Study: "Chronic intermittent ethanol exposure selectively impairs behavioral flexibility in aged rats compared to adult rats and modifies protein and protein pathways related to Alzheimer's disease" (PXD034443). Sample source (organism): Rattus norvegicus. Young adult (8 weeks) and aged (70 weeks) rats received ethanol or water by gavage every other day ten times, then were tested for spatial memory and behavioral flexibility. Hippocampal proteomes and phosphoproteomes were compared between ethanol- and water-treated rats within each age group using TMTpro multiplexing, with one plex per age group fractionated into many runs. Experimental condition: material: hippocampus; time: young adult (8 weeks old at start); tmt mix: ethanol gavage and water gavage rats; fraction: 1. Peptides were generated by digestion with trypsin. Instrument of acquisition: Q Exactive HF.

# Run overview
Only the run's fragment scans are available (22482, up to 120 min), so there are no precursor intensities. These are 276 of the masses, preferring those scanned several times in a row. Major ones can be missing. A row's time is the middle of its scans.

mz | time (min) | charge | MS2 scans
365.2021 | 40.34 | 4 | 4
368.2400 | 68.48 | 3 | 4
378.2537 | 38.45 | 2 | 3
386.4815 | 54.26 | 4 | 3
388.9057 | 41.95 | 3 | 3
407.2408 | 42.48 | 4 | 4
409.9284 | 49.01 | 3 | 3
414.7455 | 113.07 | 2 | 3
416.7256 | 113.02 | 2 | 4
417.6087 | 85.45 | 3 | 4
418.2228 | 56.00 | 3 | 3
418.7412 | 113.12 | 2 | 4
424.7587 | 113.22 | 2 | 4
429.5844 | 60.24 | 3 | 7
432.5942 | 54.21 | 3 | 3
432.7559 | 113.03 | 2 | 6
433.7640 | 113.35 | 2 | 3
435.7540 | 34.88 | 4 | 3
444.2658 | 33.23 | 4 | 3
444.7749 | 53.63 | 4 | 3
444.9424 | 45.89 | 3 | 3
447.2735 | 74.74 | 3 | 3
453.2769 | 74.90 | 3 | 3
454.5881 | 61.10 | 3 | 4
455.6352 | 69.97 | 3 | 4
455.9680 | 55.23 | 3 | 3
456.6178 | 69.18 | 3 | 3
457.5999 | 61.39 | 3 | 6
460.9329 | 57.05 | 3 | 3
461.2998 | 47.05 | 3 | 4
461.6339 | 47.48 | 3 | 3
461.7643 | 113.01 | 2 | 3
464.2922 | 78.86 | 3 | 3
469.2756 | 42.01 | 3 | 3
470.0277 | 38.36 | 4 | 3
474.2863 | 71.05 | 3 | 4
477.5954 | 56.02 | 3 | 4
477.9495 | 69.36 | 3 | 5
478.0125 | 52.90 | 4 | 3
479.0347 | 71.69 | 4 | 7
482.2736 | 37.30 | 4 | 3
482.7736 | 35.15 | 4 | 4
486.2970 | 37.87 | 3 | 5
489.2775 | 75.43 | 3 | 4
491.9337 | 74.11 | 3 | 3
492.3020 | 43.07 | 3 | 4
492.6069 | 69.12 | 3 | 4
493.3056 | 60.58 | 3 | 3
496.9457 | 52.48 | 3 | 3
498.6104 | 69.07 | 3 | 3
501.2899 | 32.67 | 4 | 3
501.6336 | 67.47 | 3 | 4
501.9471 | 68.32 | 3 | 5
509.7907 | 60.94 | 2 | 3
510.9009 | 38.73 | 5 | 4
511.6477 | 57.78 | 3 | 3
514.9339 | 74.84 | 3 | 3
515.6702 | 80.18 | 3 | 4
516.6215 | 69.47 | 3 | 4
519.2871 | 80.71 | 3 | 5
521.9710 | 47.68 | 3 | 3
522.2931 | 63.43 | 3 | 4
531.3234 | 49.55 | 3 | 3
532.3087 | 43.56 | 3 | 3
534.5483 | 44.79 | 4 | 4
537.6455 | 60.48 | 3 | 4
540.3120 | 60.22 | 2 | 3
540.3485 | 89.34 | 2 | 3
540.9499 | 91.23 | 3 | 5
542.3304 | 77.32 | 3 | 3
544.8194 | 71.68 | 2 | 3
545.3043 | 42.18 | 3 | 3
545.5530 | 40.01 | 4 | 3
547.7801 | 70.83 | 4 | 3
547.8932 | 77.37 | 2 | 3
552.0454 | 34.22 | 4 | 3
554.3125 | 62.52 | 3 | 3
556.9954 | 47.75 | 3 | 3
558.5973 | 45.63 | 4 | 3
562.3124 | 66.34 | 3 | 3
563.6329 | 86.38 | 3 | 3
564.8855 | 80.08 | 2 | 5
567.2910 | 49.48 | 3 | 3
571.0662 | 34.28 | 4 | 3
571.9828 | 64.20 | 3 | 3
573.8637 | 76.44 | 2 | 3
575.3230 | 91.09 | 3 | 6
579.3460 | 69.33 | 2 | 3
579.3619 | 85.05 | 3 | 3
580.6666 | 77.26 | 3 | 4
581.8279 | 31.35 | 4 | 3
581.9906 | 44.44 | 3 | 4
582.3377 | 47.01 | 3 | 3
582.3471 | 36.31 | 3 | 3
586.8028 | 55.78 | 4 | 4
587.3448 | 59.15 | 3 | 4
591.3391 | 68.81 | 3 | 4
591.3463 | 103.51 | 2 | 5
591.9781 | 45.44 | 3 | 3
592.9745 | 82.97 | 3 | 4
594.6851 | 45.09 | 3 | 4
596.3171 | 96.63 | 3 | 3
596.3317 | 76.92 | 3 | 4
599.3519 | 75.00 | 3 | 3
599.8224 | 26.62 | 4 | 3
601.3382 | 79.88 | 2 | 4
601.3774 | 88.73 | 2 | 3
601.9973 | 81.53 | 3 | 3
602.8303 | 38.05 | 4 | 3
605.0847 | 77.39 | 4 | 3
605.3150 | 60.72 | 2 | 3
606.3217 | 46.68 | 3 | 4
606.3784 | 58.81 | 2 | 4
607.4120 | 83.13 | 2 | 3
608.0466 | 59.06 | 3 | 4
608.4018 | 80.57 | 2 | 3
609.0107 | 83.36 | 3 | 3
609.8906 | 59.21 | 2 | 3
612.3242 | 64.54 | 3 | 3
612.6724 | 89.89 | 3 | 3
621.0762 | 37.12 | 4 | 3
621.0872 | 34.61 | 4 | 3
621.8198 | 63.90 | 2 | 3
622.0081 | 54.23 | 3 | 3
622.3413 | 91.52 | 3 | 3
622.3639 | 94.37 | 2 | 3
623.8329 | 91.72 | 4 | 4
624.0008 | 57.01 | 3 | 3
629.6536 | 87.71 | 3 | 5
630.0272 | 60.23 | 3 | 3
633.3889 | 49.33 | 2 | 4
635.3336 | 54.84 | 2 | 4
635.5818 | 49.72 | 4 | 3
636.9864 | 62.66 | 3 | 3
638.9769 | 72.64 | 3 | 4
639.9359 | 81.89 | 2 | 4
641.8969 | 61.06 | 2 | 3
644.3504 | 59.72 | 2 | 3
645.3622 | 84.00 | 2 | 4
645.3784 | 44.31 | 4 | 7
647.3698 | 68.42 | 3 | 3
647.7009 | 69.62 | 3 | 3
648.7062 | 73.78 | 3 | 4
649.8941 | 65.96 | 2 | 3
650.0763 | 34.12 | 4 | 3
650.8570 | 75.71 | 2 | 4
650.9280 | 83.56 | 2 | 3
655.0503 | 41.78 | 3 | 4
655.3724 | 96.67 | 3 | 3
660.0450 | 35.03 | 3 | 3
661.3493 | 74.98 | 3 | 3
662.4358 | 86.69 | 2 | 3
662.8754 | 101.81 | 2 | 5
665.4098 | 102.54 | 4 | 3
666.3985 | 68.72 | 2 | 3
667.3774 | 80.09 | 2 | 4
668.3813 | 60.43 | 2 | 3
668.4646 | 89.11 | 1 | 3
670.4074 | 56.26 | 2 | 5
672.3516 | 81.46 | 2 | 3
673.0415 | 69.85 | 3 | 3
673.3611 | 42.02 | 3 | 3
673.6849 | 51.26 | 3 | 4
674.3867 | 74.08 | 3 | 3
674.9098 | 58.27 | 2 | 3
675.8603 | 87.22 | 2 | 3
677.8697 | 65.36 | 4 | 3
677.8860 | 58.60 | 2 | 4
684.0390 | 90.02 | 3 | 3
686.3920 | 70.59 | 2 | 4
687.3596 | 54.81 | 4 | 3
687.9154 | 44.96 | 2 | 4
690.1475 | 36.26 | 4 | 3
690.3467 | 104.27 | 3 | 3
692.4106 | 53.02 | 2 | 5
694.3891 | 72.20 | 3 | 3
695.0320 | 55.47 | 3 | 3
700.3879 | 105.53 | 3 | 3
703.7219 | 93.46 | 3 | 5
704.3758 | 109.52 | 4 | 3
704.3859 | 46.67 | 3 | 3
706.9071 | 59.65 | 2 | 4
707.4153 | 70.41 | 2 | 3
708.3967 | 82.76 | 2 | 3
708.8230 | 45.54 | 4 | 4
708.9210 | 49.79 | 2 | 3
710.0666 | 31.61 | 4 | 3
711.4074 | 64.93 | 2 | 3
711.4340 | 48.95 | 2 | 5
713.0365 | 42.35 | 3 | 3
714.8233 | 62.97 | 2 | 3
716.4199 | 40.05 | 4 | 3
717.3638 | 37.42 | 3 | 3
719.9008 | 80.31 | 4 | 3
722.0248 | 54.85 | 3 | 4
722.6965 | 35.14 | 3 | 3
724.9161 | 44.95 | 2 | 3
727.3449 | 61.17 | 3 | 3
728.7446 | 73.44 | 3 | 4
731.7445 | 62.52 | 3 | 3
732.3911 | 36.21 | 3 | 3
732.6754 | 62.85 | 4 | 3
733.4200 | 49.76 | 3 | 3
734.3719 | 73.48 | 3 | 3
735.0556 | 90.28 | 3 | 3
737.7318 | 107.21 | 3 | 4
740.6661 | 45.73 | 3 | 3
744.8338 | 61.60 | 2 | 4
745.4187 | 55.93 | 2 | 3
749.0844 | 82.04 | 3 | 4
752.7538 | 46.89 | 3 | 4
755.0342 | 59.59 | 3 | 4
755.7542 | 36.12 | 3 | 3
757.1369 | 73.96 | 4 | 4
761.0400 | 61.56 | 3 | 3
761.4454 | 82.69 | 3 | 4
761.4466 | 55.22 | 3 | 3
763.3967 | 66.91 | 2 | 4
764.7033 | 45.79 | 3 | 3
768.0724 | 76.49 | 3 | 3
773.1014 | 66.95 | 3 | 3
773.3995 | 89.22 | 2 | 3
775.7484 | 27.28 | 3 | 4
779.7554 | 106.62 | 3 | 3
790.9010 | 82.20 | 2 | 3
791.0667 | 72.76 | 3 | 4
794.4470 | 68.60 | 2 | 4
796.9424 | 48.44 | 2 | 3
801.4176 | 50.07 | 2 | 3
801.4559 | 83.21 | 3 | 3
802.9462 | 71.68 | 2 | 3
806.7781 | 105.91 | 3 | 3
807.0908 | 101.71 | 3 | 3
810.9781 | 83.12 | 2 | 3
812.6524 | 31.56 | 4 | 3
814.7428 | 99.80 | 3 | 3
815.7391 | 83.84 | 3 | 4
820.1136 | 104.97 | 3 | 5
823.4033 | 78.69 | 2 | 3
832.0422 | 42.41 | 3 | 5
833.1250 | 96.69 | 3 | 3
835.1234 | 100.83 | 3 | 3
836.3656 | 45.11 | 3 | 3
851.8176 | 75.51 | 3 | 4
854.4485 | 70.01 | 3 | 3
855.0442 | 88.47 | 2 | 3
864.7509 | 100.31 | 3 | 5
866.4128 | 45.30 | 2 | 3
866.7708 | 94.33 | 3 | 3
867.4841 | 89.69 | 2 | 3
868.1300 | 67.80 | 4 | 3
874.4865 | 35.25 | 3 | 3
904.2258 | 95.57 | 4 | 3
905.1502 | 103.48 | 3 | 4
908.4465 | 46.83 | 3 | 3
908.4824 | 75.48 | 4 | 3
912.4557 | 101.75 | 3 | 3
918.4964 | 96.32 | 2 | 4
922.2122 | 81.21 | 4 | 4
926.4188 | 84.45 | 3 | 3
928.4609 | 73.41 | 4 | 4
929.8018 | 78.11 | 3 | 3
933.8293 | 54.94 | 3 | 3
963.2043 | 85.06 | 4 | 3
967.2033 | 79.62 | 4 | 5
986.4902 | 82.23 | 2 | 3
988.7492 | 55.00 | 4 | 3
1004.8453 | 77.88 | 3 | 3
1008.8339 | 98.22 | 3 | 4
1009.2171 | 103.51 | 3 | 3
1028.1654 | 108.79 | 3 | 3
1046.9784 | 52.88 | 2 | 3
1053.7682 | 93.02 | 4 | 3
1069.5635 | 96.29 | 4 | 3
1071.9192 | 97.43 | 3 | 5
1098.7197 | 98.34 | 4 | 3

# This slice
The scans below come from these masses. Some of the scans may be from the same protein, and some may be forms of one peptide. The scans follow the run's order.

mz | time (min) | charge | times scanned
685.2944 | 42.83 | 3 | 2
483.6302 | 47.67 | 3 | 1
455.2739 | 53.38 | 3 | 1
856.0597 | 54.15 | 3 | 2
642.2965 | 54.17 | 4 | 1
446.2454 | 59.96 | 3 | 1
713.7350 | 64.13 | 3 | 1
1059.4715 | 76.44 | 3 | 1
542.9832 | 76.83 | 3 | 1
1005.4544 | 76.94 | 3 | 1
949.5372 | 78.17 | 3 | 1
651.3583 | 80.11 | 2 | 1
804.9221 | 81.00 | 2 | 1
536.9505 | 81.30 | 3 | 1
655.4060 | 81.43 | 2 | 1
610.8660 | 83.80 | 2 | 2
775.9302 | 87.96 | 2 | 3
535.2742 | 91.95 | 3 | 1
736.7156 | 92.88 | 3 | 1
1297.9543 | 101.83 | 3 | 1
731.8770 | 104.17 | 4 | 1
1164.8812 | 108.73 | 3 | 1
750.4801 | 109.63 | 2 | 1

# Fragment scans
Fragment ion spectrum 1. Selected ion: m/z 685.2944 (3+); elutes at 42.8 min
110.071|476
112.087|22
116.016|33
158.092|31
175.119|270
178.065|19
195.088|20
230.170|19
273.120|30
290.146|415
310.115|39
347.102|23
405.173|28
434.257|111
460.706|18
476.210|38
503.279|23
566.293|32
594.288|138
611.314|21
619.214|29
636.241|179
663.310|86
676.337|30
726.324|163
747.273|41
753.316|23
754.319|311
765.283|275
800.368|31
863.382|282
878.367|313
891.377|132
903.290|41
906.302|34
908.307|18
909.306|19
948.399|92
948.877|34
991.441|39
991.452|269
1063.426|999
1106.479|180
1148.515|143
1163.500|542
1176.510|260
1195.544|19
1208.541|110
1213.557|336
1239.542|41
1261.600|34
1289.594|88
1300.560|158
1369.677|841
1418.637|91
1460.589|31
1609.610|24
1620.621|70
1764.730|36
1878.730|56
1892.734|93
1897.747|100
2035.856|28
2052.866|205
Ion assignments:
- imm H, 110.071
- imm R-NH3, 112.087
- y1-NH3, 158.092
- y1, 175.119
- internal-HG, 195.088
- y2-NH3, 273.120
- y2, 290.146
- internal-HGD, 310.115
- internal-C[Carbamidomethyl]AD, 347.102
- y3, 405.173
- b1, 434.257
- y4, 476.210
- a2, 566.293
- b2, 594.288
- y5-NH3, 619.214
- y5, 636.241
- a3, 726.324
- y6-H2O, 747.273
- b3, 754.319
- y6, 765.283
- a4, 863.382
- y7, 878.367
- b4, 891.377
- b5, 948.399
- y8, 991.452
- b6, 1063.426
- y9, 1106.479
- a7, 1148.515
- y10, 1163.500
- b7, 1176.510
- a8, 1261.600
- b8, 1289.594
- y11, 1300.560
- b9, 1418.637
- y12, 1460.589
- y13, 1620.621
- b12, 1764.730
Peptide candidates:
  [TMTpro]-EC[Carbamidomethyl]C[Carbamidomethyl]HGDLLEC[Carbamidomethyl]ADDR, probability 99%

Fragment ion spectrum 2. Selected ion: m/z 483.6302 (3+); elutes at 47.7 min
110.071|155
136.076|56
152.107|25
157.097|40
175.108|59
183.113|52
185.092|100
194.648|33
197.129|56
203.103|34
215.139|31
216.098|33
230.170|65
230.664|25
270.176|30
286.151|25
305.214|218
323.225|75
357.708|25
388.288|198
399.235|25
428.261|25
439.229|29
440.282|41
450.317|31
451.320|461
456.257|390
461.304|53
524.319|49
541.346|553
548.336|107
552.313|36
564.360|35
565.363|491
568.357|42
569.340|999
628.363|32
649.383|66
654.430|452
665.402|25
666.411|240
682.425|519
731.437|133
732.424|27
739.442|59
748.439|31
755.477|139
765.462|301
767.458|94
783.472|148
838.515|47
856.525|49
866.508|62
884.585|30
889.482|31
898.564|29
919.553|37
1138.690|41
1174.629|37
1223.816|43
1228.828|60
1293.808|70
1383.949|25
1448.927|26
Ion assignments:
- internal-TT-CO, 175.108
- internal-TT-H2O, 185.092
- internal-LT-H2O, 197.129
- internal-TT, 203.103
- internal-LT, 215.139
- internal-TN, 216.098
- b2, 286.151
- cleaved tag, 305.214
- b3, 399.235
- a4, 428.261
- b4-NH3, 439.229
- y1, 451.320
- b4, 456.257
- a5, 541.346
- y2-NH3, 548.336
- b5-NH3, 552.313
- y2, 565.363
- b5, 569.340
- y3-NH3, 649.383
- a6, 654.430
- b6-NH3, 665.402
- y3, 666.411
- b6, 682.425
- a7, 755.477
- b7-H2O, 765.462
- y4, 767.458
- b7, 783.472
- b8-H2O, 866.508
Peptide candidates:
  REIGILTTNK[TMTpro], probability 99%

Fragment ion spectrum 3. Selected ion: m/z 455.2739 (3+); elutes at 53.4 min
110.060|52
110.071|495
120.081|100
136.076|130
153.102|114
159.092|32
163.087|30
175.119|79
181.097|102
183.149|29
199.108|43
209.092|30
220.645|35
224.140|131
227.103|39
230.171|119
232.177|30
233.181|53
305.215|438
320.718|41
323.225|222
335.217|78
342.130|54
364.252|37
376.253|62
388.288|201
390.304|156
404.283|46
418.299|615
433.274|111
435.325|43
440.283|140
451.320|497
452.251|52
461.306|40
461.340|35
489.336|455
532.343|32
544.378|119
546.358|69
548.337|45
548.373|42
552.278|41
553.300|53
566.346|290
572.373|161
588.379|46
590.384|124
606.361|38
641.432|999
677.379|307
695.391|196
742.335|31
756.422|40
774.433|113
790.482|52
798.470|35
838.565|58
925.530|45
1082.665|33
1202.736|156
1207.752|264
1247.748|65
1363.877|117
Ion assignments: -
Peptide candidates: none found

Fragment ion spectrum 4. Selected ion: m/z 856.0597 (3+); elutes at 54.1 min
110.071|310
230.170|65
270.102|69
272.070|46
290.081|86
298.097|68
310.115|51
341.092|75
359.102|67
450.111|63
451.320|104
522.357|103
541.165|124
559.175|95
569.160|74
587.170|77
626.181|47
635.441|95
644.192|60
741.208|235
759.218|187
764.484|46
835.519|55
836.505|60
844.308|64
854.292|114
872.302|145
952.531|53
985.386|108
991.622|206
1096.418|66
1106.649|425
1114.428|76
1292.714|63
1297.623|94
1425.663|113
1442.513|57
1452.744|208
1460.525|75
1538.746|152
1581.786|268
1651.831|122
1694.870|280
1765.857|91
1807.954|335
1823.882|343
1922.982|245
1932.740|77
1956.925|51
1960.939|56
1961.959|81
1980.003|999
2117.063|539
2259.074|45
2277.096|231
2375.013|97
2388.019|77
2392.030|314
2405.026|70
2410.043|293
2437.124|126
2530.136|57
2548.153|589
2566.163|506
Ion assignments:
- imm H, 110.071
- internal-C[Carbamidomethyl]H-CO, 270.102
- b2-H2O, 272.070
- b2, 290.081
- internal-C[Carbamidomethyl]H, 298.097
- internal-HGD, 310.115
- b3, 450.111
- y1, 451.320
- y2, 522.357
- a4, 559.175
- b4-H2O, 569.160
- b4, 587.170
- b5-H2O, 626.181
- y3, 635.441
- b5, 644.192
- b6-H2O, 741.208
- b6, 759.218
- y4, 764.484
- y5, 835.519
- a7, 844.308
- b7-H2O, 854.292
- b7, 872.302
- b8, 985.386
- y6, 991.622
- b9-H2O, 1096.418
- y7, 1106.649
- b9, 1114.428
- y9, 1292.714
- b12-H2O, 1442.513
- y10, 1452.744
- b12, 1460.525
- y11, 1581.786
- y12, 1694.870
- y13, 1807.954
- y14, 1922.982
- y15, 1980.003
- y16, 2117.063
- y17-H2O, 2259.074
- y17, 2277.096
- y18, 2437.124
- parent, 2566.163
Peptide candidates:
  EC[Carbamidomethyl]C[Carbamidomethyl]HGDLLEC[Carbamidomethyl]ADDRAELAK[TMTpro], probability 99%

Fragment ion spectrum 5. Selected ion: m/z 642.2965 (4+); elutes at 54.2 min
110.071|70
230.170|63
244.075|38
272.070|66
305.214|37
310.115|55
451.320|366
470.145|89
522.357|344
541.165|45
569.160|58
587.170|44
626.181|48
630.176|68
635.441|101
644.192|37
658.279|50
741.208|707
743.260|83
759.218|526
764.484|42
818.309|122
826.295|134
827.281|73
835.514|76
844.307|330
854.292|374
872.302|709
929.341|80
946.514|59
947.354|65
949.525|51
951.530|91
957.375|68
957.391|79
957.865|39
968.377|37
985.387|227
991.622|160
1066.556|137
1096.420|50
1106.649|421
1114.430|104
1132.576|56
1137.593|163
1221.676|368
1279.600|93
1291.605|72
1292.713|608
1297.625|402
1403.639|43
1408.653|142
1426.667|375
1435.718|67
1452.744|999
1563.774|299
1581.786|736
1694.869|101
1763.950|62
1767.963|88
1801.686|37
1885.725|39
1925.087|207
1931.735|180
The same neutral mass as scan 4, at another charge and at about the same time. Shared peaks include that scan's y4, y5, y6, y7, y9, y10, y11 and y12.
Ion assignments:
- imm H, 110.071
- b2-H2O, 272.070
- cleaved tag, 305.214
- internal-HGD, 310.115
- y1, 451.320
- internal-C[Carbamidomethyl]HGD, 470.145
- y2, 522.357
- b4-H2O, 569.160
- b4, 587.170
- b5-H2O, 626.181
- y3, 635.441
- b5, 644.192
- b6-H2O, 741.208
- b6, 759.218
- y4, 764.484
- y5, 835.514
- a7, 844.307
- b7-H2O, 854.292
- b7, 872.302
- a8, 957.391
- b16-NH3^2, 957.865
- b8, 985.387
- y6, 991.622
- b9-H2O, 1096.420
- y7, 1106.649
- b9, 1114.430
- y8, 1221.676
- y9, 1292.713
- y10-NH3, 1435.718
- y10, 1452.744
- y11-H2O, 1563.774
- y11, 1581.786
- y12, 1694.869
- b16, 1931.735
Peptide candidates:
  EC[Carbamidomethyl]C[Carbamidomethyl]HGDLLEC[Carbamidomethyl]ADDRAELAK[TMTpro], probability 99%

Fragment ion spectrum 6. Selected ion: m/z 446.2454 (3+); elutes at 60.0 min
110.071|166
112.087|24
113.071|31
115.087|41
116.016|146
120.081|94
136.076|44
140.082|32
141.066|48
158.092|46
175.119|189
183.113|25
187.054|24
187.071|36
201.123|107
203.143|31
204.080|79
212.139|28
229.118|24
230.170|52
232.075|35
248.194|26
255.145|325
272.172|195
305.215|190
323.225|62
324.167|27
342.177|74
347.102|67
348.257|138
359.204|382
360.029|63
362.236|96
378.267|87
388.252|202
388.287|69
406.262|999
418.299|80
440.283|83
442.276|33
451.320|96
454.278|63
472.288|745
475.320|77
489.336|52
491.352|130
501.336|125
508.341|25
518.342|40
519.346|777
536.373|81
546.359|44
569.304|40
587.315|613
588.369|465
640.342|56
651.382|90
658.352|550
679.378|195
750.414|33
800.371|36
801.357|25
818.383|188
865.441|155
Ion assignments:
- imm R-NH3, 112.087
- y1-NH3, 158.092
- y1, 175.119
- internal-LS-H2O, 183.113
- internal-AD, 187.071
- internal-LS, 201.123
- internal-C[Carbamidomethyl]A-CO, 204.080
- internal-DL, 229.118
- internal-C[Carbamidomethyl]A, 232.075
- y2-NH3, 255.145
- y2, 272.172
- cleaved tag, 305.215
- y3-NH3, 342.177
- internal-C[Carbamidomethyl]AD, 347.102
- y3, 359.204
- a1, 378.267
- b1, 406.262
- y4-H2O, 454.278
- y4, 472.288
- a2, 491.352
- b2-H2O, 501.336
- b2, 519.346
- y5-H2O, 569.304
- y5, 587.315
- y6-H2O, 640.342
- a3, 651.382
- y6, 658.352
- b3, 679.378
- b4, 750.414
- y7-H2O, 800.371
- y7-NH3, 801.357
- y7, 818.383
- b5, 865.441
Peptide candidates:
  [TMTpro]-TLC[Carbamidomethyl]ADLSPR, probability 99%

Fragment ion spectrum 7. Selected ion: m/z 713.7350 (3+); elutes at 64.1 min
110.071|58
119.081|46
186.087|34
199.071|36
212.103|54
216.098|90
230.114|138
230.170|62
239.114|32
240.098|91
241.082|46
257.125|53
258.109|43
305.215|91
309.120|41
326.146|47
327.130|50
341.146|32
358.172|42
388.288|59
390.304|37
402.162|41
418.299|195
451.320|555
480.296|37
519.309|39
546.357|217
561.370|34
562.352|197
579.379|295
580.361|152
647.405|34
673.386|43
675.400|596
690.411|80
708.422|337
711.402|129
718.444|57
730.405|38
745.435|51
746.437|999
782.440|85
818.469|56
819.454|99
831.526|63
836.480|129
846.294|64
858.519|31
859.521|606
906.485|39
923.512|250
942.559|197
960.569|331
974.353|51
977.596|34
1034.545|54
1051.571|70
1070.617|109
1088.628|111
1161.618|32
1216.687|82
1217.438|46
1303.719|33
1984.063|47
Ion assignments:
- internal-TQ-H2O, 212.103
- internal-QS, 216.098
- internal-TQ, 230.114
- internal-QE-H2O, 240.098
- internal-QQ, 257.125
- internal-QE, 258.109
- cleaved tag, 305.215
- internal-TQQ, 358.172
- a1, 390.304
- b1, 418.299
- y1, 451.320
- b2, 546.357
- y2-H2O, 561.370
- y2-NH3, 562.352
- y2, 579.379
- a3, 647.405
- b3, 675.400
- y3-H2O, 690.411
- y3, 708.422
- a4, 718.444
- b4, 746.437
- y4-H2O, 818.469
- y4-NH3, 819.454
- a5, 831.526
- y4, 836.480
- b5, 859.521
- y5-NH3, 906.485
- y5, 923.512
- b6-H2O, 942.559
- b6, 960.569
- y6-NH3, 1034.545
- y6, 1051.571
- b7-H2O, 1070.617
- b7, 1088.628
- y7-H2O, 1161.618
- b8, 1216.687
- b9, 1303.719
Peptide candidates:
  [TMTpro]-IQEALTQQSQEQK[TMTpro], probability 99%

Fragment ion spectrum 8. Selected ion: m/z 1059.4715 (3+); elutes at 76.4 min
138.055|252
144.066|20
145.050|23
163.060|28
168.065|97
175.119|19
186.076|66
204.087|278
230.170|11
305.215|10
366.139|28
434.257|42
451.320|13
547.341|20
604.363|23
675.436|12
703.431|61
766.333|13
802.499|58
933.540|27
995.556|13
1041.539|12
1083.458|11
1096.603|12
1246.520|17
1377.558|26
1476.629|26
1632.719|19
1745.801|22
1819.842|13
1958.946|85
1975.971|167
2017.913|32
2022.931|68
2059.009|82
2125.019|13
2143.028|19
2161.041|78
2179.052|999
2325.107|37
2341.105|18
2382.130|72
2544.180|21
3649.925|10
Ion assignments:
- HexNAc fragment oxonium, 138.055
- HexNAc fragment oxonium, 144.066
- HexNAc-2H2O oxonium, 168.065
- y1, 175.119
- HexNAc-H2O oxonium, 186.076
- HexNAc oxonium, 204.087
- cleaved tag, 305.215
- HexHexNAc oxonium, 366.139
- b1, 434.257
- b2, 547.341
- b3, 604.363
- a4, 675.436
- b4, 703.431
- y6, 766.333
- b5, 802.499
- b6, 933.540
- b7, 1096.603
- Y0, 1975.971
- Y1, 2179.052
- Y1+Fuc, 2325.107
- Y2, 2382.130
- Y3, 2544.180
Peptide candidates:
  [TMTpro]-ELGVVMYN[Glycan:HexNAc2Hex4Fuc1]C[Carbamidomethyl]SC[Carbamidomethyl]LAR, probability 90%

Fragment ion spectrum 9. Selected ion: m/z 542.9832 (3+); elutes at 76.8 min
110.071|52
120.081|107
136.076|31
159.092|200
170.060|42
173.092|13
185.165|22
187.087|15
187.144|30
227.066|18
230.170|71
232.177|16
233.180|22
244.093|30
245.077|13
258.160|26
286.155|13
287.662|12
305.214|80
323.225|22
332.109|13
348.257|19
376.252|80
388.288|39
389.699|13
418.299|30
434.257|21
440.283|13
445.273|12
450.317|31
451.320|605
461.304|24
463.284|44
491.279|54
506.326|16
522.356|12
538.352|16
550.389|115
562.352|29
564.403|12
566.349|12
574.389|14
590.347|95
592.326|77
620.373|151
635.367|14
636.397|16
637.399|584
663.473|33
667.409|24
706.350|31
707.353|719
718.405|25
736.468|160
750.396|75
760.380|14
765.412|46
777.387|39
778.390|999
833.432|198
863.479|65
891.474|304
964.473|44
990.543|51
Ion assignments:
- cleaved tag, 305.214
- b1, 434.257
- y1, 451.320
- a2, 463.284
- b2, 491.279
- y2, 550.389
- a3, 562.352
- b3, 590.347
- y3, 663.473
- b4, 718.405
- b5, 833.432
- b6, 964.473
Peptide candidates:
  [TMTpro]-EGVQDMLVK[TMTpro], probability 99%

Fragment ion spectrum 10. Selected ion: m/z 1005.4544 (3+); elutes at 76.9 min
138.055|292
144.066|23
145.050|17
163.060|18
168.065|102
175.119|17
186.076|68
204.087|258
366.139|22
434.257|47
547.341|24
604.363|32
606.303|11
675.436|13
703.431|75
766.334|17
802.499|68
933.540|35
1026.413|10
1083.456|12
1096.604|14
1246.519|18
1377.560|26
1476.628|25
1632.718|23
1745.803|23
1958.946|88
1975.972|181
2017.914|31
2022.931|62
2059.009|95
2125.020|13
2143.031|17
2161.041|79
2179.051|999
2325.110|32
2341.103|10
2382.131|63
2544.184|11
Ion assignments:
- HexNAc fragment oxonium, 138.055
- HexNAc fragment oxonium, 144.066
- HexNAc-2H2O oxonium, 168.065
- y1, 175.119
- HexNAc-H2O oxonium, 186.076
- HexNAc oxonium, 204.087
- HexHexNAc oxonium, 366.139
- b1, 434.257
- b2, 547.341
- b3, 604.363
- y5, 606.303
- a4, 675.436
- b4, 703.431
- y6, 766.334
- b5, 802.499
- b6, 933.540
- y8-NH3, 1026.413
- b7, 1096.604
- Y0, 1975.972
- Y1, 2179.051
- Y1+Fuc, 2325.110
- Y2, 2382.131
- Y3, 2544.184
Peptide candidates:
  [TMTpro]-ELGVVMYN[Glycan:HexNAc2Hex3Fuc1]C[Carbamidomethyl]SC[Carbamidomethyl]LAR, probability 90%

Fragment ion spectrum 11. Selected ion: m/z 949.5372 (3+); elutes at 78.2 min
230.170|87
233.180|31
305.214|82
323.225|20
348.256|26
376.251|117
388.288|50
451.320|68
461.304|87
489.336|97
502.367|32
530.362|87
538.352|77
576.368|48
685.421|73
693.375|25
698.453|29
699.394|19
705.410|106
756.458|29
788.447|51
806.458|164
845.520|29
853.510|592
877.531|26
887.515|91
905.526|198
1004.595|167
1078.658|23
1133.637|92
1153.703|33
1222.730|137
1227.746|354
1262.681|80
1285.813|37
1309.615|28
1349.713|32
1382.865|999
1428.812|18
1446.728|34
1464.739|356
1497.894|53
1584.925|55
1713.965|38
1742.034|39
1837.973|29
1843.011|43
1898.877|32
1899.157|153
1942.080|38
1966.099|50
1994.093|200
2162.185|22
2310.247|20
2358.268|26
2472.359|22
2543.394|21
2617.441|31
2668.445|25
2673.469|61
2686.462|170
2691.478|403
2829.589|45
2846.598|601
Ion assignments:
- cleaved tag, 305.214
- a1, 348.256
- b1, 376.251
- y1, 451.320
- b2, 489.336
- internal-PK[TMTpro]-CO, 502.367
- internal-PK[TMTpro], 530.362
- y2, 538.352
- b3, 576.368
- y3, 685.421
- internal-PK[TMTpro]PA, 698.453
- b4, 705.410
- y4, 756.458
- b5-H2O, 788.447
- b5, 806.458
- internal-PK[TMTpro]PAF, 845.520
- y5, 853.510
- a6, 877.531
- b6-H2O, 887.515
- b6, 905.526
- b7, 1004.595
- b8, 1133.637
- b9, 1262.681
- y6, 1285.813
- b10, 1349.713
- y7, 1382.865
- b11-H2O, 1446.728
- b11, 1464.739
- y8, 1497.894
- y9, 1584.925
- y10, 1713.965
- y11, 1843.011
- y12, 1942.080
- a13, 1966.099
- b13, 1994.093
- b15, 2162.185
- y16, 2358.268
- parent, 2846.598
Peptide candidates:
  [TMTpro]-ALSETVVEESDPK[TMTpro]PAFSK[TMTpro], probability 99%

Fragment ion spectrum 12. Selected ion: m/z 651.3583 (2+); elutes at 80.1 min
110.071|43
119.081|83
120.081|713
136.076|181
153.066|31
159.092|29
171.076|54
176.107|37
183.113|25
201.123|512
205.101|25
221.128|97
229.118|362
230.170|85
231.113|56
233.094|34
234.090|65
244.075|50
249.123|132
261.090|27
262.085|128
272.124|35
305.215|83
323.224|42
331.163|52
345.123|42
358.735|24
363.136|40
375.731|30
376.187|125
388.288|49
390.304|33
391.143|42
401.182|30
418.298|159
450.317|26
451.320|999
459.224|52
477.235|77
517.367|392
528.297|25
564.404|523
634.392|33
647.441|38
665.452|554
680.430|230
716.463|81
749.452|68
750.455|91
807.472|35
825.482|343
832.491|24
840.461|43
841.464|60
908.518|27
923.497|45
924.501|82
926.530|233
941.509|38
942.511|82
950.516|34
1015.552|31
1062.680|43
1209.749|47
Ion assignments:
- imm F, 120.081
- a2, 201.123
- internal-FT-CO, 221.128
- b2, 229.118
- internal-FT-H2O, 231.113
- internal-TC[Carbamidomethyl]-CO, 234.090
- internal-TC[Carbamidomethyl]-H2O, 244.075
- internal-FT, 249.123
- internal-TC[Carbamidomethyl], 262.085
- cleaved tag, 305.215
- internal-TC[Carbamidomethyl]T-H2O, 345.123
- internal-TC[Carbamidomethyl]T, 363.136
- b3, 376.187
- y1, 451.320
- b4-H2O, 459.224
- b4, 477.235
- y6-H2O^2, 528.297
- y2, 564.404
- y3-H2O, 647.441
- y3, 665.452
- y4-H2O, 807.472
- y4, 825.482
- y5-H2O, 908.518
- y5, 926.530
Peptide candidates:
  DLFTC[Carbamidomethyl]TIK[TMTpro], probability 99%

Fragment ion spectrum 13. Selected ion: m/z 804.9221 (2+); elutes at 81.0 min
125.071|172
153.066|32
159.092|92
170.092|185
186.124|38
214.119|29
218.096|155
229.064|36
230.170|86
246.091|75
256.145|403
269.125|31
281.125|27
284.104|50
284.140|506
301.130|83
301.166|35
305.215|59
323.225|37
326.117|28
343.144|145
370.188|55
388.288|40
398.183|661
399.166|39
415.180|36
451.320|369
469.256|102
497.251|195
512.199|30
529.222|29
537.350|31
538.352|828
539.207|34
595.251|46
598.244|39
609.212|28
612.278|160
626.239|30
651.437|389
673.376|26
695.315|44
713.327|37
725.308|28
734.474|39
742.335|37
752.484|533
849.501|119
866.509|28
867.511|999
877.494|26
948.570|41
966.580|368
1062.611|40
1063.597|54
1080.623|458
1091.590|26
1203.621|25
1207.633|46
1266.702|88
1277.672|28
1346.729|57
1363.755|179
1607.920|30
Ion assignments:
- imm W, 159.092
- internal-NV-CO, 186.124
- internal-NV, 214.119
- a2, 218.096
- b2-NH3, 229.064
- b2, 246.091
- internal-PW-CO, 256.145
- internal-PW, 284.140
- internal-WN, 301.130
- cleaved tag, 305.215
- b3-NH3, 326.117
- b3, 343.144
- internal-PWN, 398.183
- internal-MPW, 415.180
- y1, 451.320
- internal-PWNV, 497.251
- b4-NH3, 512.199
- b4, 529.222
- y2, 538.352
- internal-PWNVD, 612.278
- b5-NH3, 626.239
- y3, 651.437
- y9-H2O^2, 673.376
- internal-PWNVDT, 713.327
- b6-NH3, 725.308
- y4-H2O, 734.474
- b6, 742.335
- y4, 752.484
- y5-H2O, 849.501
- y5, 867.511
- y6-H2O, 948.570
- y6, 966.580
- y7-H2O, 1062.611
- y7-NH3, 1063.597
- y7, 1080.623
- y8, 1266.702
- y9-NH3, 1346.729
- y9, 1363.755
Peptide candidates:
  NMPWNVDTLSK[TMTpro], probability 99%

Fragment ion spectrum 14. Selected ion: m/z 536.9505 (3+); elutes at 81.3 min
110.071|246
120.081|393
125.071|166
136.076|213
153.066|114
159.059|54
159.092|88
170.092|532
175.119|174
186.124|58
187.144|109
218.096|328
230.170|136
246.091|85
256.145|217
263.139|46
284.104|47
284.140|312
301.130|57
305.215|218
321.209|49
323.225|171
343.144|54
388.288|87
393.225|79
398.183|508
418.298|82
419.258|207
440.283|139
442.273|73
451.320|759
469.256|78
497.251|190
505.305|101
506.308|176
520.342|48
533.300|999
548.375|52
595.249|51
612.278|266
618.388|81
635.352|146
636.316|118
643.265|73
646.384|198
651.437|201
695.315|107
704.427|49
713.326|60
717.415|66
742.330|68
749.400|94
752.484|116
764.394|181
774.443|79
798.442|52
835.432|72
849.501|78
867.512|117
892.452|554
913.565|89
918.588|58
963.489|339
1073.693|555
Same neutral mass as scan 13, in a different charge state and at about the same time. The peaks in common include scan 13's b2, b3, b6, y1, y3, y4 and y5.
Ion assignments:
- imm W, 159.092
- a2, 218.096
- b2, 246.091
- cleaved tag, 305.215
- b3, 343.144
- y1, 451.320
- y2-H2O, 520.342
- b5, 643.265
- y3, 651.437
- b6, 742.330
- y4, 752.484
- y5-H2O, 849.501
- y5, 867.512
Peptide candidates:
  NMPWNVDTLSK[TMTpro], probability 99%

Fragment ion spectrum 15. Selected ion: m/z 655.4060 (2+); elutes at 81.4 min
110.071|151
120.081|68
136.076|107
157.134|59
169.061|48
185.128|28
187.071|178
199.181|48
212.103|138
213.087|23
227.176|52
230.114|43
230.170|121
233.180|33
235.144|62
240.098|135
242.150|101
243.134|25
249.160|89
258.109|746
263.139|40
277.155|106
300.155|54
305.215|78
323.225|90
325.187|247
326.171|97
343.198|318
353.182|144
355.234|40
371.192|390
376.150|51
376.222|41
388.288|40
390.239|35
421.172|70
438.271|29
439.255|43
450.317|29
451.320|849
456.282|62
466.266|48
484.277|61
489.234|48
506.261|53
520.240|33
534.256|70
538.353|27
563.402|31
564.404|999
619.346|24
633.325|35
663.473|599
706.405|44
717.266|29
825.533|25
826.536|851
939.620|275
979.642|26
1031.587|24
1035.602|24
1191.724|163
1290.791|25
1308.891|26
Ion assignments:
- imm Y, 136.076
- internal-AI-CO, 157.134
- b2-H2O, 169.061
- internal-AI, 185.128
- b2, 187.071
- internal-II-CO, 199.181
- internal-II, 227.176
- a3, 230.114
- internal-YV-CO, 235.144
- b3-H2O, 240.098
- internal-GAI, 242.150
- internal-IY-CO, 249.160
- b3, 258.109
- internal-YV, 263.139
- internal-IY, 277.155
- cleaved tag, 305.215
- a4, 343.198
- b4-H2O, 353.182
- internal-GAII, 355.234
- b4, 371.192
- internal-IYV, 376.222
- internal-IIY, 390.239
- y1, 451.320
- a5, 456.282
- b5-H2O, 466.266
- b5, 484.277
- y2, 564.404
- y3, 663.473
- y4, 826.536
- y5, 939.620
Peptide candidates:
  EGAIIYVIK[TMTpro], probability 99%

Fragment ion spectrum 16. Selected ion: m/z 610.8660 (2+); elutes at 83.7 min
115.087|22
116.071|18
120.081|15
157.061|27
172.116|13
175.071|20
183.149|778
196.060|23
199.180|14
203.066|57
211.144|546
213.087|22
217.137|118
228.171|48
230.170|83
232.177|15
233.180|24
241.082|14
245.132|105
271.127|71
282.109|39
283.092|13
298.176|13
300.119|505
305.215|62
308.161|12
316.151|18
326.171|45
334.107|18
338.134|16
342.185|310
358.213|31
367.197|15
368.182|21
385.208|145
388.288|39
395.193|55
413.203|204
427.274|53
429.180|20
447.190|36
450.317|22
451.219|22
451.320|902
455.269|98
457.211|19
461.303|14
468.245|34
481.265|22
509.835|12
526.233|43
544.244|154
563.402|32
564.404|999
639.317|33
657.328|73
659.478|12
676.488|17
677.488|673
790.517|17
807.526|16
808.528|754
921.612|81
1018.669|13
Ion assignments:
- a2, 175.071
- internal-PI-CO, 183.149
- b2, 203.066
- internal-PI, 211.144
- internal-DP, 213.087
- internal-IM-CO, 217.137
- internal-IM, 245.132
- b3-H2O, 282.109
- b3, 300.119
- cleaved tag, 305.215
- internal-DPI, 326.171
- internal-PIM, 342.185
- internal-IML, 358.213
- a4, 385.208
- b4-H2O, 395.193
- b4, 413.203
- y1, 451.320
- internal-PIML, 455.269
- internal-DPIM, 457.211
- y6^2, 509.835
- b5-H2O, 526.233
- b5, 544.244
- y2, 564.404
- b6-H2O, 639.317
- b6, 657.328
- y3-H2O, 659.478
- y3, 677.488
- y4-H2O, 790.517
- y4, 808.528
- y5, 921.612
- y6, 1018.669
Peptide candidates:
  SDPIMLLK[TMTpro], probability 99%

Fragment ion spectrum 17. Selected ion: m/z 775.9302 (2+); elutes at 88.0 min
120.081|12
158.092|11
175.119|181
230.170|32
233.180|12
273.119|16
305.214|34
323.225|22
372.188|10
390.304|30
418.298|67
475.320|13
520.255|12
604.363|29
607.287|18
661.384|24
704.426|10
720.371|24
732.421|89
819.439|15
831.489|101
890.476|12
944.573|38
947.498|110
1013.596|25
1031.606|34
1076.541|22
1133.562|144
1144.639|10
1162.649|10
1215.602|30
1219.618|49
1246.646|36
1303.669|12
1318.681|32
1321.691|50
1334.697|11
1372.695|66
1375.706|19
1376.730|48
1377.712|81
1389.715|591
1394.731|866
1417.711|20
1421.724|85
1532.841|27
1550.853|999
Ion assignments:
- y1-NH3, 158.092
- y1, 175.119
- y2-NH3, 273.119
- cleaved tag, 305.214
- y3-NH3, 372.188
- a1, 390.304
- b1, 418.298
- b2, 475.320
- y4, 520.255
- b3, 604.363
- y5, 607.287
- b4, 661.384
- a5, 704.426
- y6, 720.371
- b5, 732.421
- y7, 819.439
- b6, 831.489
- y8, 890.476
- b7, 944.573
- y9, 947.498
- b8-H2O, 1013.596
- b8, 1031.606
- y10, 1076.541
- y11, 1133.562
- b9-H2O, 1144.639
- b9, 1162.649
- b11, 1376.730
- parent, 1550.853
Peptide candidates:
  [TMTpro]-LGEGAVLSMVDR, probability 99%

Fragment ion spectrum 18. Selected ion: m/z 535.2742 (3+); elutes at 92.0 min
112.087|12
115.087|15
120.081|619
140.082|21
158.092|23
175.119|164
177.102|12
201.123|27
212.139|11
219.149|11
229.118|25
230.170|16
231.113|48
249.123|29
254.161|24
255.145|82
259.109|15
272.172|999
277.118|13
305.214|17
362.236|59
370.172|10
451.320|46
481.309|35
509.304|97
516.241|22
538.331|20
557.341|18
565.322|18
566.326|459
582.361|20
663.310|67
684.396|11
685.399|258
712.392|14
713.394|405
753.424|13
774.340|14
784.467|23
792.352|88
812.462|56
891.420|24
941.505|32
Ion assignments:
- imm R-NH3, 112.087
- imm F, 120.081
- y1-NH3, 158.092
- y1, 175.119
- internal-VE-CO, 201.123
- internal-VE, 229.118
- internal-EF-CO, 249.123
- y2-H2O, 254.161
- y2-NH3, 255.145
- internal-EF-H2O, 259.109
- y2, 272.172
- internal-EF, 277.118
- cleaved tag, 305.214
- b1, 362.236
- y3-NH3, 370.172
- a2, 481.309
- b2, 509.304
- y4, 516.241
- a3, 538.331
- b3, 566.326
- y5, 663.310
- a4, 685.399
- b4, 713.394
- y6-H2O, 774.340
- a5, 784.467
- y6, 792.352
- b5, 812.462
- y7, 891.420
- b6, 941.505
Peptide candidates:
  [TMTpro]-GFGFVEFEDPR, probability 99%

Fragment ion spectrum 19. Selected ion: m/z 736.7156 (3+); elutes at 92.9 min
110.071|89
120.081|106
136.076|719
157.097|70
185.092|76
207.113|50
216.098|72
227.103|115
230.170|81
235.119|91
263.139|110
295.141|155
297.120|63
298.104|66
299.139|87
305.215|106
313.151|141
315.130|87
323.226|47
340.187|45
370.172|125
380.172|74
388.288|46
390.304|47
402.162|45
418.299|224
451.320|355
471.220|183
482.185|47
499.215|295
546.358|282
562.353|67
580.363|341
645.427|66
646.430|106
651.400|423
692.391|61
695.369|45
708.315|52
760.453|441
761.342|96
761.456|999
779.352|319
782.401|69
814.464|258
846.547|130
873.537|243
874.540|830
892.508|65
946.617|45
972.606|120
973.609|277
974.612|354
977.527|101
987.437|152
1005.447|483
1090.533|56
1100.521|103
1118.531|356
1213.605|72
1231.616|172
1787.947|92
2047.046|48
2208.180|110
Ion assignments:
- imm H, 110.071
- imm F, 120.081
- imm Y, 136.076
- b2, 235.119
- cleaved tag, 305.215
- internal-PEL, 340.187
- b3-H2O, 380.172
- y1, 451.320
- y2-H2O, 562.353
- y2, 580.363
- y3, 651.400
- b5, 708.315
- b6-H2O, 761.342
- b6, 779.352
- y4, 814.464
- y5, 977.527
- b8-H2O, 987.437
- b8, 1005.447
- a9, 1090.533
- b9-H2O, 1100.521
- b9, 1118.531
- b10-H2O, 1213.605
- b10, 1231.616
Peptide candidates:
  HPYFYAPELLYYAEK[TMTpro], probability 99%

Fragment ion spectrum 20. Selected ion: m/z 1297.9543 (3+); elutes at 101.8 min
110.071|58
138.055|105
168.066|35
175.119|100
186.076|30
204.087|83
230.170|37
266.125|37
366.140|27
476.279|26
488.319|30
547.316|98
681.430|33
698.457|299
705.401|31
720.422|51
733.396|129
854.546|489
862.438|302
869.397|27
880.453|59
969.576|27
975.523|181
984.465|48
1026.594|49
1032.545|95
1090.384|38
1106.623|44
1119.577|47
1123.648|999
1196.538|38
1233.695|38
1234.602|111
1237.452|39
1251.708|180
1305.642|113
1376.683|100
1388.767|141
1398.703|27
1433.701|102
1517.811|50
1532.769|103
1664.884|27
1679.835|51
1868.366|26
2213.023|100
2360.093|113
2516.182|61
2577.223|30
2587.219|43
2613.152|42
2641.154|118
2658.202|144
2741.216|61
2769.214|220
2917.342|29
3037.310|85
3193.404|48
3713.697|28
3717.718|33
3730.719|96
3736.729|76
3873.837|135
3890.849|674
Ion assignments:
- imm H, 110.071
- y1, 175.119
- internal-HQ, 266.125
- b3, 476.279
- y4, 488.319
- b4, 547.316
- y6-NH3, 681.430
- y6, 698.457
- a5, 705.401
- b5, 733.396
- y8, 854.546
- b6, 862.438
- y9, 969.576
- b7, 975.523
- y17-NH3^2, 984.465
- y10, 1026.594
- b8, 1032.545
- y11-NH3, 1106.623
- b9, 1119.577
- y11, 1123.648
- y12-H2O, 1233.695
- b10, 1234.602
- y12, 1251.708
- b11, 1305.642
- b12, 1376.683
- y13, 1388.767
- b13, 1433.701
- y14, 1517.811
- b14, 1532.769
- y15, 1664.884
- b15, 1679.835
- y21, 2213.023
- y22, 2360.093
- y24, 2516.182
- y25, 2587.219
- a24, 2613.152
- b24, 2641.154
- a25, 2741.216
- b25, 2769.214
- y29, 2917.342
- b35, 3717.718
Peptide candidates:
  [TMTpro]-GGGAWELGSDAAGVFGGGGC[Carbamidomethyl]C[Carbamidomethyl]FEHQPGDGVPLSLLR, probability 99%

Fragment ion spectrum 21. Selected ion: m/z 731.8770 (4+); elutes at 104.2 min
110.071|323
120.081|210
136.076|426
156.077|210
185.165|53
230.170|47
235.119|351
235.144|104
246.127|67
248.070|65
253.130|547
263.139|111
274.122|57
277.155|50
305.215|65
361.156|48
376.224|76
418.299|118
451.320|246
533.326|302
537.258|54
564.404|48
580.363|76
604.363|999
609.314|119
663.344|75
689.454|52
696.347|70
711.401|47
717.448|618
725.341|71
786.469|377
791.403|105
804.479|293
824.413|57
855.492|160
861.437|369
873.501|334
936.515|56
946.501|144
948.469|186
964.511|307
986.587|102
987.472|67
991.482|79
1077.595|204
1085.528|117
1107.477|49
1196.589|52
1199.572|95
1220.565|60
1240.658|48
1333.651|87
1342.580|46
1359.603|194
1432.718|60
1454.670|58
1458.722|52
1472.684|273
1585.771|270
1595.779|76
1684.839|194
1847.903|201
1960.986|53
Ion assignments:
- imm H, 110.071
- imm F, 120.081
- imm Y, 136.076
- y1, 156.077
- y2-H2O, 235.119
- internal-YV-CO, 235.144
- internal-C[Carbamidomethyl]L-CO, 246.127
- internal-SC[Carbamidomethyl], 248.070
- y2, 253.130
- internal-YV, 263.139
- internal-C[Carbamidomethyl]L, 274.122
- internal-LY, 277.155
- cleaved tag, 305.215
- internal-LSC[Carbamidomethyl], 361.156
- internal-LYV, 376.224
- b1, 418.299
- b2, 533.326
- y4, 537.258
- b3, 604.363
- internal-PQVFH, 609.314
- a4, 689.454
- b4, 717.448
- b5-H2O, 786.469
- b5, 804.479
- y7, 861.437
- a6, 936.515
- b6-H2O, 946.501
- y8, 948.469
- b6, 964.511
- b7, 1077.595
- y9, 1085.528
- y20^2, 1196.589
- y10, 1199.572
- b8, 1240.658
- y11-NH3, 1342.580
- y11, 1359.603
- y12-H2O, 1454.670
- y12, 1472.684
- y13, 1585.771
- y14, 1684.839
- y15, 1847.903
- y16, 1960.986
Peptide candidates:
  [TMTpro]-IDALSC[Carbamidomethyl]LYVILC[Carbamidomethyl]NHSPQVFHPH, probability 99%

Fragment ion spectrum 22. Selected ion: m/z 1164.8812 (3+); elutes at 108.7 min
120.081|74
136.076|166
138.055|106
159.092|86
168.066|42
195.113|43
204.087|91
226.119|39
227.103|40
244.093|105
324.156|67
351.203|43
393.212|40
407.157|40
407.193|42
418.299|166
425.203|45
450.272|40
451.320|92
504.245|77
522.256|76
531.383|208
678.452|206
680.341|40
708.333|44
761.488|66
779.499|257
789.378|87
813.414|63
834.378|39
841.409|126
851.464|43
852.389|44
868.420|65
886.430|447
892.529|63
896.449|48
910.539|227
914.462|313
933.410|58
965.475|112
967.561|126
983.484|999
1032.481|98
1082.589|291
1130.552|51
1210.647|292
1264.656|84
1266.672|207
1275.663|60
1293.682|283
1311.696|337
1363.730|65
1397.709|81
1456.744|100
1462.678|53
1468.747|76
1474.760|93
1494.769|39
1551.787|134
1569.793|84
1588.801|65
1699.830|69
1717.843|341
Ion assignments:
- imm F, 120.081
- imm Y, 136.076
- imm W, 159.092
- internal-PP, 195.113
- internal-PE, 227.103
- internal-DQ, 244.093
- internal-PPE, 324.156
- internal-YNE, 407.157
- b1, 418.299
- internal-PPET, 425.203
- internal-PPPET, 522.256
- b2, 531.383
- b3, 678.452
- internal-PPPETW, 708.333
- b4-H2O, 761.488
- b4, 779.499
- y7, 789.378
- y8-H2O, 868.420
- y8, 886.430
- b5-H2O, 892.529
- b5, 910.539
- y9-H2O, 965.475
- b6, 967.561
- y9, 983.484
- b7, 1082.589
- y10, 1130.552
- b8, 1210.647
- b9-H2O, 1293.682
- b9, 1311.696
- b10-H2O, 1456.744
- b10, 1474.760
- b11, 1588.801
- b12-H2O, 1699.830
- b12, 1717.843
Peptide candidates:
  [TMTpro]-LIFTMGDQTYNEMGDVDQFPPPETWGSL, probability 99%

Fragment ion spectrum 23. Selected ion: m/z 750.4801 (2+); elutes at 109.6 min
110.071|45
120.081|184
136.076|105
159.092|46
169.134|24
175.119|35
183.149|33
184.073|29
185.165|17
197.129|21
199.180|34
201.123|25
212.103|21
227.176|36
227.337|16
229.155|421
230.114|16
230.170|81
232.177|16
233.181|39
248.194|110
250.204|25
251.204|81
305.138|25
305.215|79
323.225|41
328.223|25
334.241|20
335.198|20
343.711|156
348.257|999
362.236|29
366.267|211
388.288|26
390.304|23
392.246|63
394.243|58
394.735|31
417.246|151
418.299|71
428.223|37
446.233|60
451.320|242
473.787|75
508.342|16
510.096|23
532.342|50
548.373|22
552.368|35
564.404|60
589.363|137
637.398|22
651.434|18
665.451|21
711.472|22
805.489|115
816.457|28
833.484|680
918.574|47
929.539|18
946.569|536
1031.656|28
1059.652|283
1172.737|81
Ion assignments:
- imm F, 120.081
- internal-VP-CO, 169.134
- internal-VP, 197.129
- internal-LI-CO, 199.180
- internal-LI, 227.176
- y2, 229.155
- cleaved tag, 305.215
- y3, 328.223
- a1, 390.304
- b1, 418.299
- b2, 532.342
- b3, 589.363
- a5, 805.489
- b5-NH3, 816.457
- b5, 833.484
- a6, 918.574
- b6-NH3, 929.539
- b6, 946.569
- a7, 1031.656
- b7, 1059.652
- b8, 1172.737
Peptide candidates:
  [TMTpro]-INGPFLIIVPL, probability 99%

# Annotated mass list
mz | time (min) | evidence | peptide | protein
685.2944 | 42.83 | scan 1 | [TMTpro]-EC[Carbamidomethyl]C[Carbamidomethyl]HGDLLEC[Carbamidomethyl]ADDR | Alb
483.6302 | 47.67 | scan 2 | REIGILTTNK[TMTpro] | Abi1
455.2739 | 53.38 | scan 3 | not assigned | -
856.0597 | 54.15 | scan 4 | EC[Carbamidomethyl]C[Carbamidomethyl]HGDLLEC[Carbamidomethyl]ADDRAELAK[TMTpro] | Alb
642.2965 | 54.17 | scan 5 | EC[Carbamidomethyl]C[Carbamidomethyl]HGDLLEC[Carbamidomethyl]ADDRAELAK[TMTpro] | Alb
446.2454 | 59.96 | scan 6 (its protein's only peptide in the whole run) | [TMTpro]-TLC[Carbamidomethyl]ADLSPR | Xpnpep1 (rests on one peptide)
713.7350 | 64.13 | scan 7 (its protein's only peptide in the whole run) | [TMTpro]-IQEALTQQSQEQK[TMTpro] | Ccdc91 (rests on one peptide)
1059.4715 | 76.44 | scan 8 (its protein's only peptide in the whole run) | [TMTpro]-ELGVVMYN[Glycan:HexNAc2Hex4Fuc1]C[Carbamidomethyl]SC[Carbamidomethyl]LAR | Pld3 (rests on one peptide)
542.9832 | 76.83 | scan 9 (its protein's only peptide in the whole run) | [TMTpro]-EGVQDMLVK[TMTpro] | Sgsm3 (rests on one peptide)
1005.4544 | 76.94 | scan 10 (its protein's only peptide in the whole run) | [TMTpro]-ELGVVMYN[Glycan:HexNAc2Hex3Fuc1]C[Carbamidomethyl]SC[Carbamidomethyl]LAR | Pld3 (rests on one peptide)
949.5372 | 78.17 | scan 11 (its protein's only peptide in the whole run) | [TMTpro]-ALSETVVEESDPK[TMTpro]PAFSK[TMTpro] | Lrrc8a (rests on one peptide)
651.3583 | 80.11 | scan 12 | DLFTC[Carbamidomethyl]TIK[TMTpro] | Cand1
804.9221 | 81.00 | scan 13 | NMPWNVDTLSK[TMTpro] | Cdc37
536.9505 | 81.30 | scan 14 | NMPWNVDTLSK[TMTpro] | Cdc37
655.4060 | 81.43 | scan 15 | EGAIIYVIK[TMTpro] | Abi1
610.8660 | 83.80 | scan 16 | SDPIMLLK[TMTpro] | Pdha1
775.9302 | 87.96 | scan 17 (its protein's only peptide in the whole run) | [TMTpro]-LGEGAVLSMVDR | Smpdl3b (rests on one peptide)
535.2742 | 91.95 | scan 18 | [TMTpro]-GFGFVEFEDPR | Srsf5
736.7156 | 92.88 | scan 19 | HPYFYAPELLYYAEK[TMTpro] | Alb
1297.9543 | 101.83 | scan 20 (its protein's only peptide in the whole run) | [TMTpro]-GGGAWELGSDAAGVFGGGGC[Carbamidomethyl]C[Carbamidomethyl]FEHQPGDGVPLSLLR | Ddhd1 (rests on one peptide)
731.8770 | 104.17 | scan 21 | [TMTpro]-IDALSC[Carbamidomethyl]LYVILC[Carbamidomethyl]NHSPQVFHPH | Cand1
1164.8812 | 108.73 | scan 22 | [TMTpro]-LIFTMGDQTYNEMGDVDQFPPPETWGSL | Gga1
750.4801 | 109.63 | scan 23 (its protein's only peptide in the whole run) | [TMTpro]-INGPFLIIVPL | Smarca4 (rests on one peptide)

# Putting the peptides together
- Scans 1, 4, 5 and 19: 3 peptides of Albumin (Alb, P02770). These scans cover residues 170-184 and 268-286 of its 608 residues.
- Scans 2 and 15: 2 peptides of Abl interactor 1 (Abi1, Q9QZM5). These scans cover residues 107-116 and 437-445 of its 476 residues.
- Scans 12 and 21: 2 peptides of Cullin-associated NEDD8-dissociated protein 1 (Cand1, P97536). These scans cover residues 495-516 and 567-574 of its 1230 residues.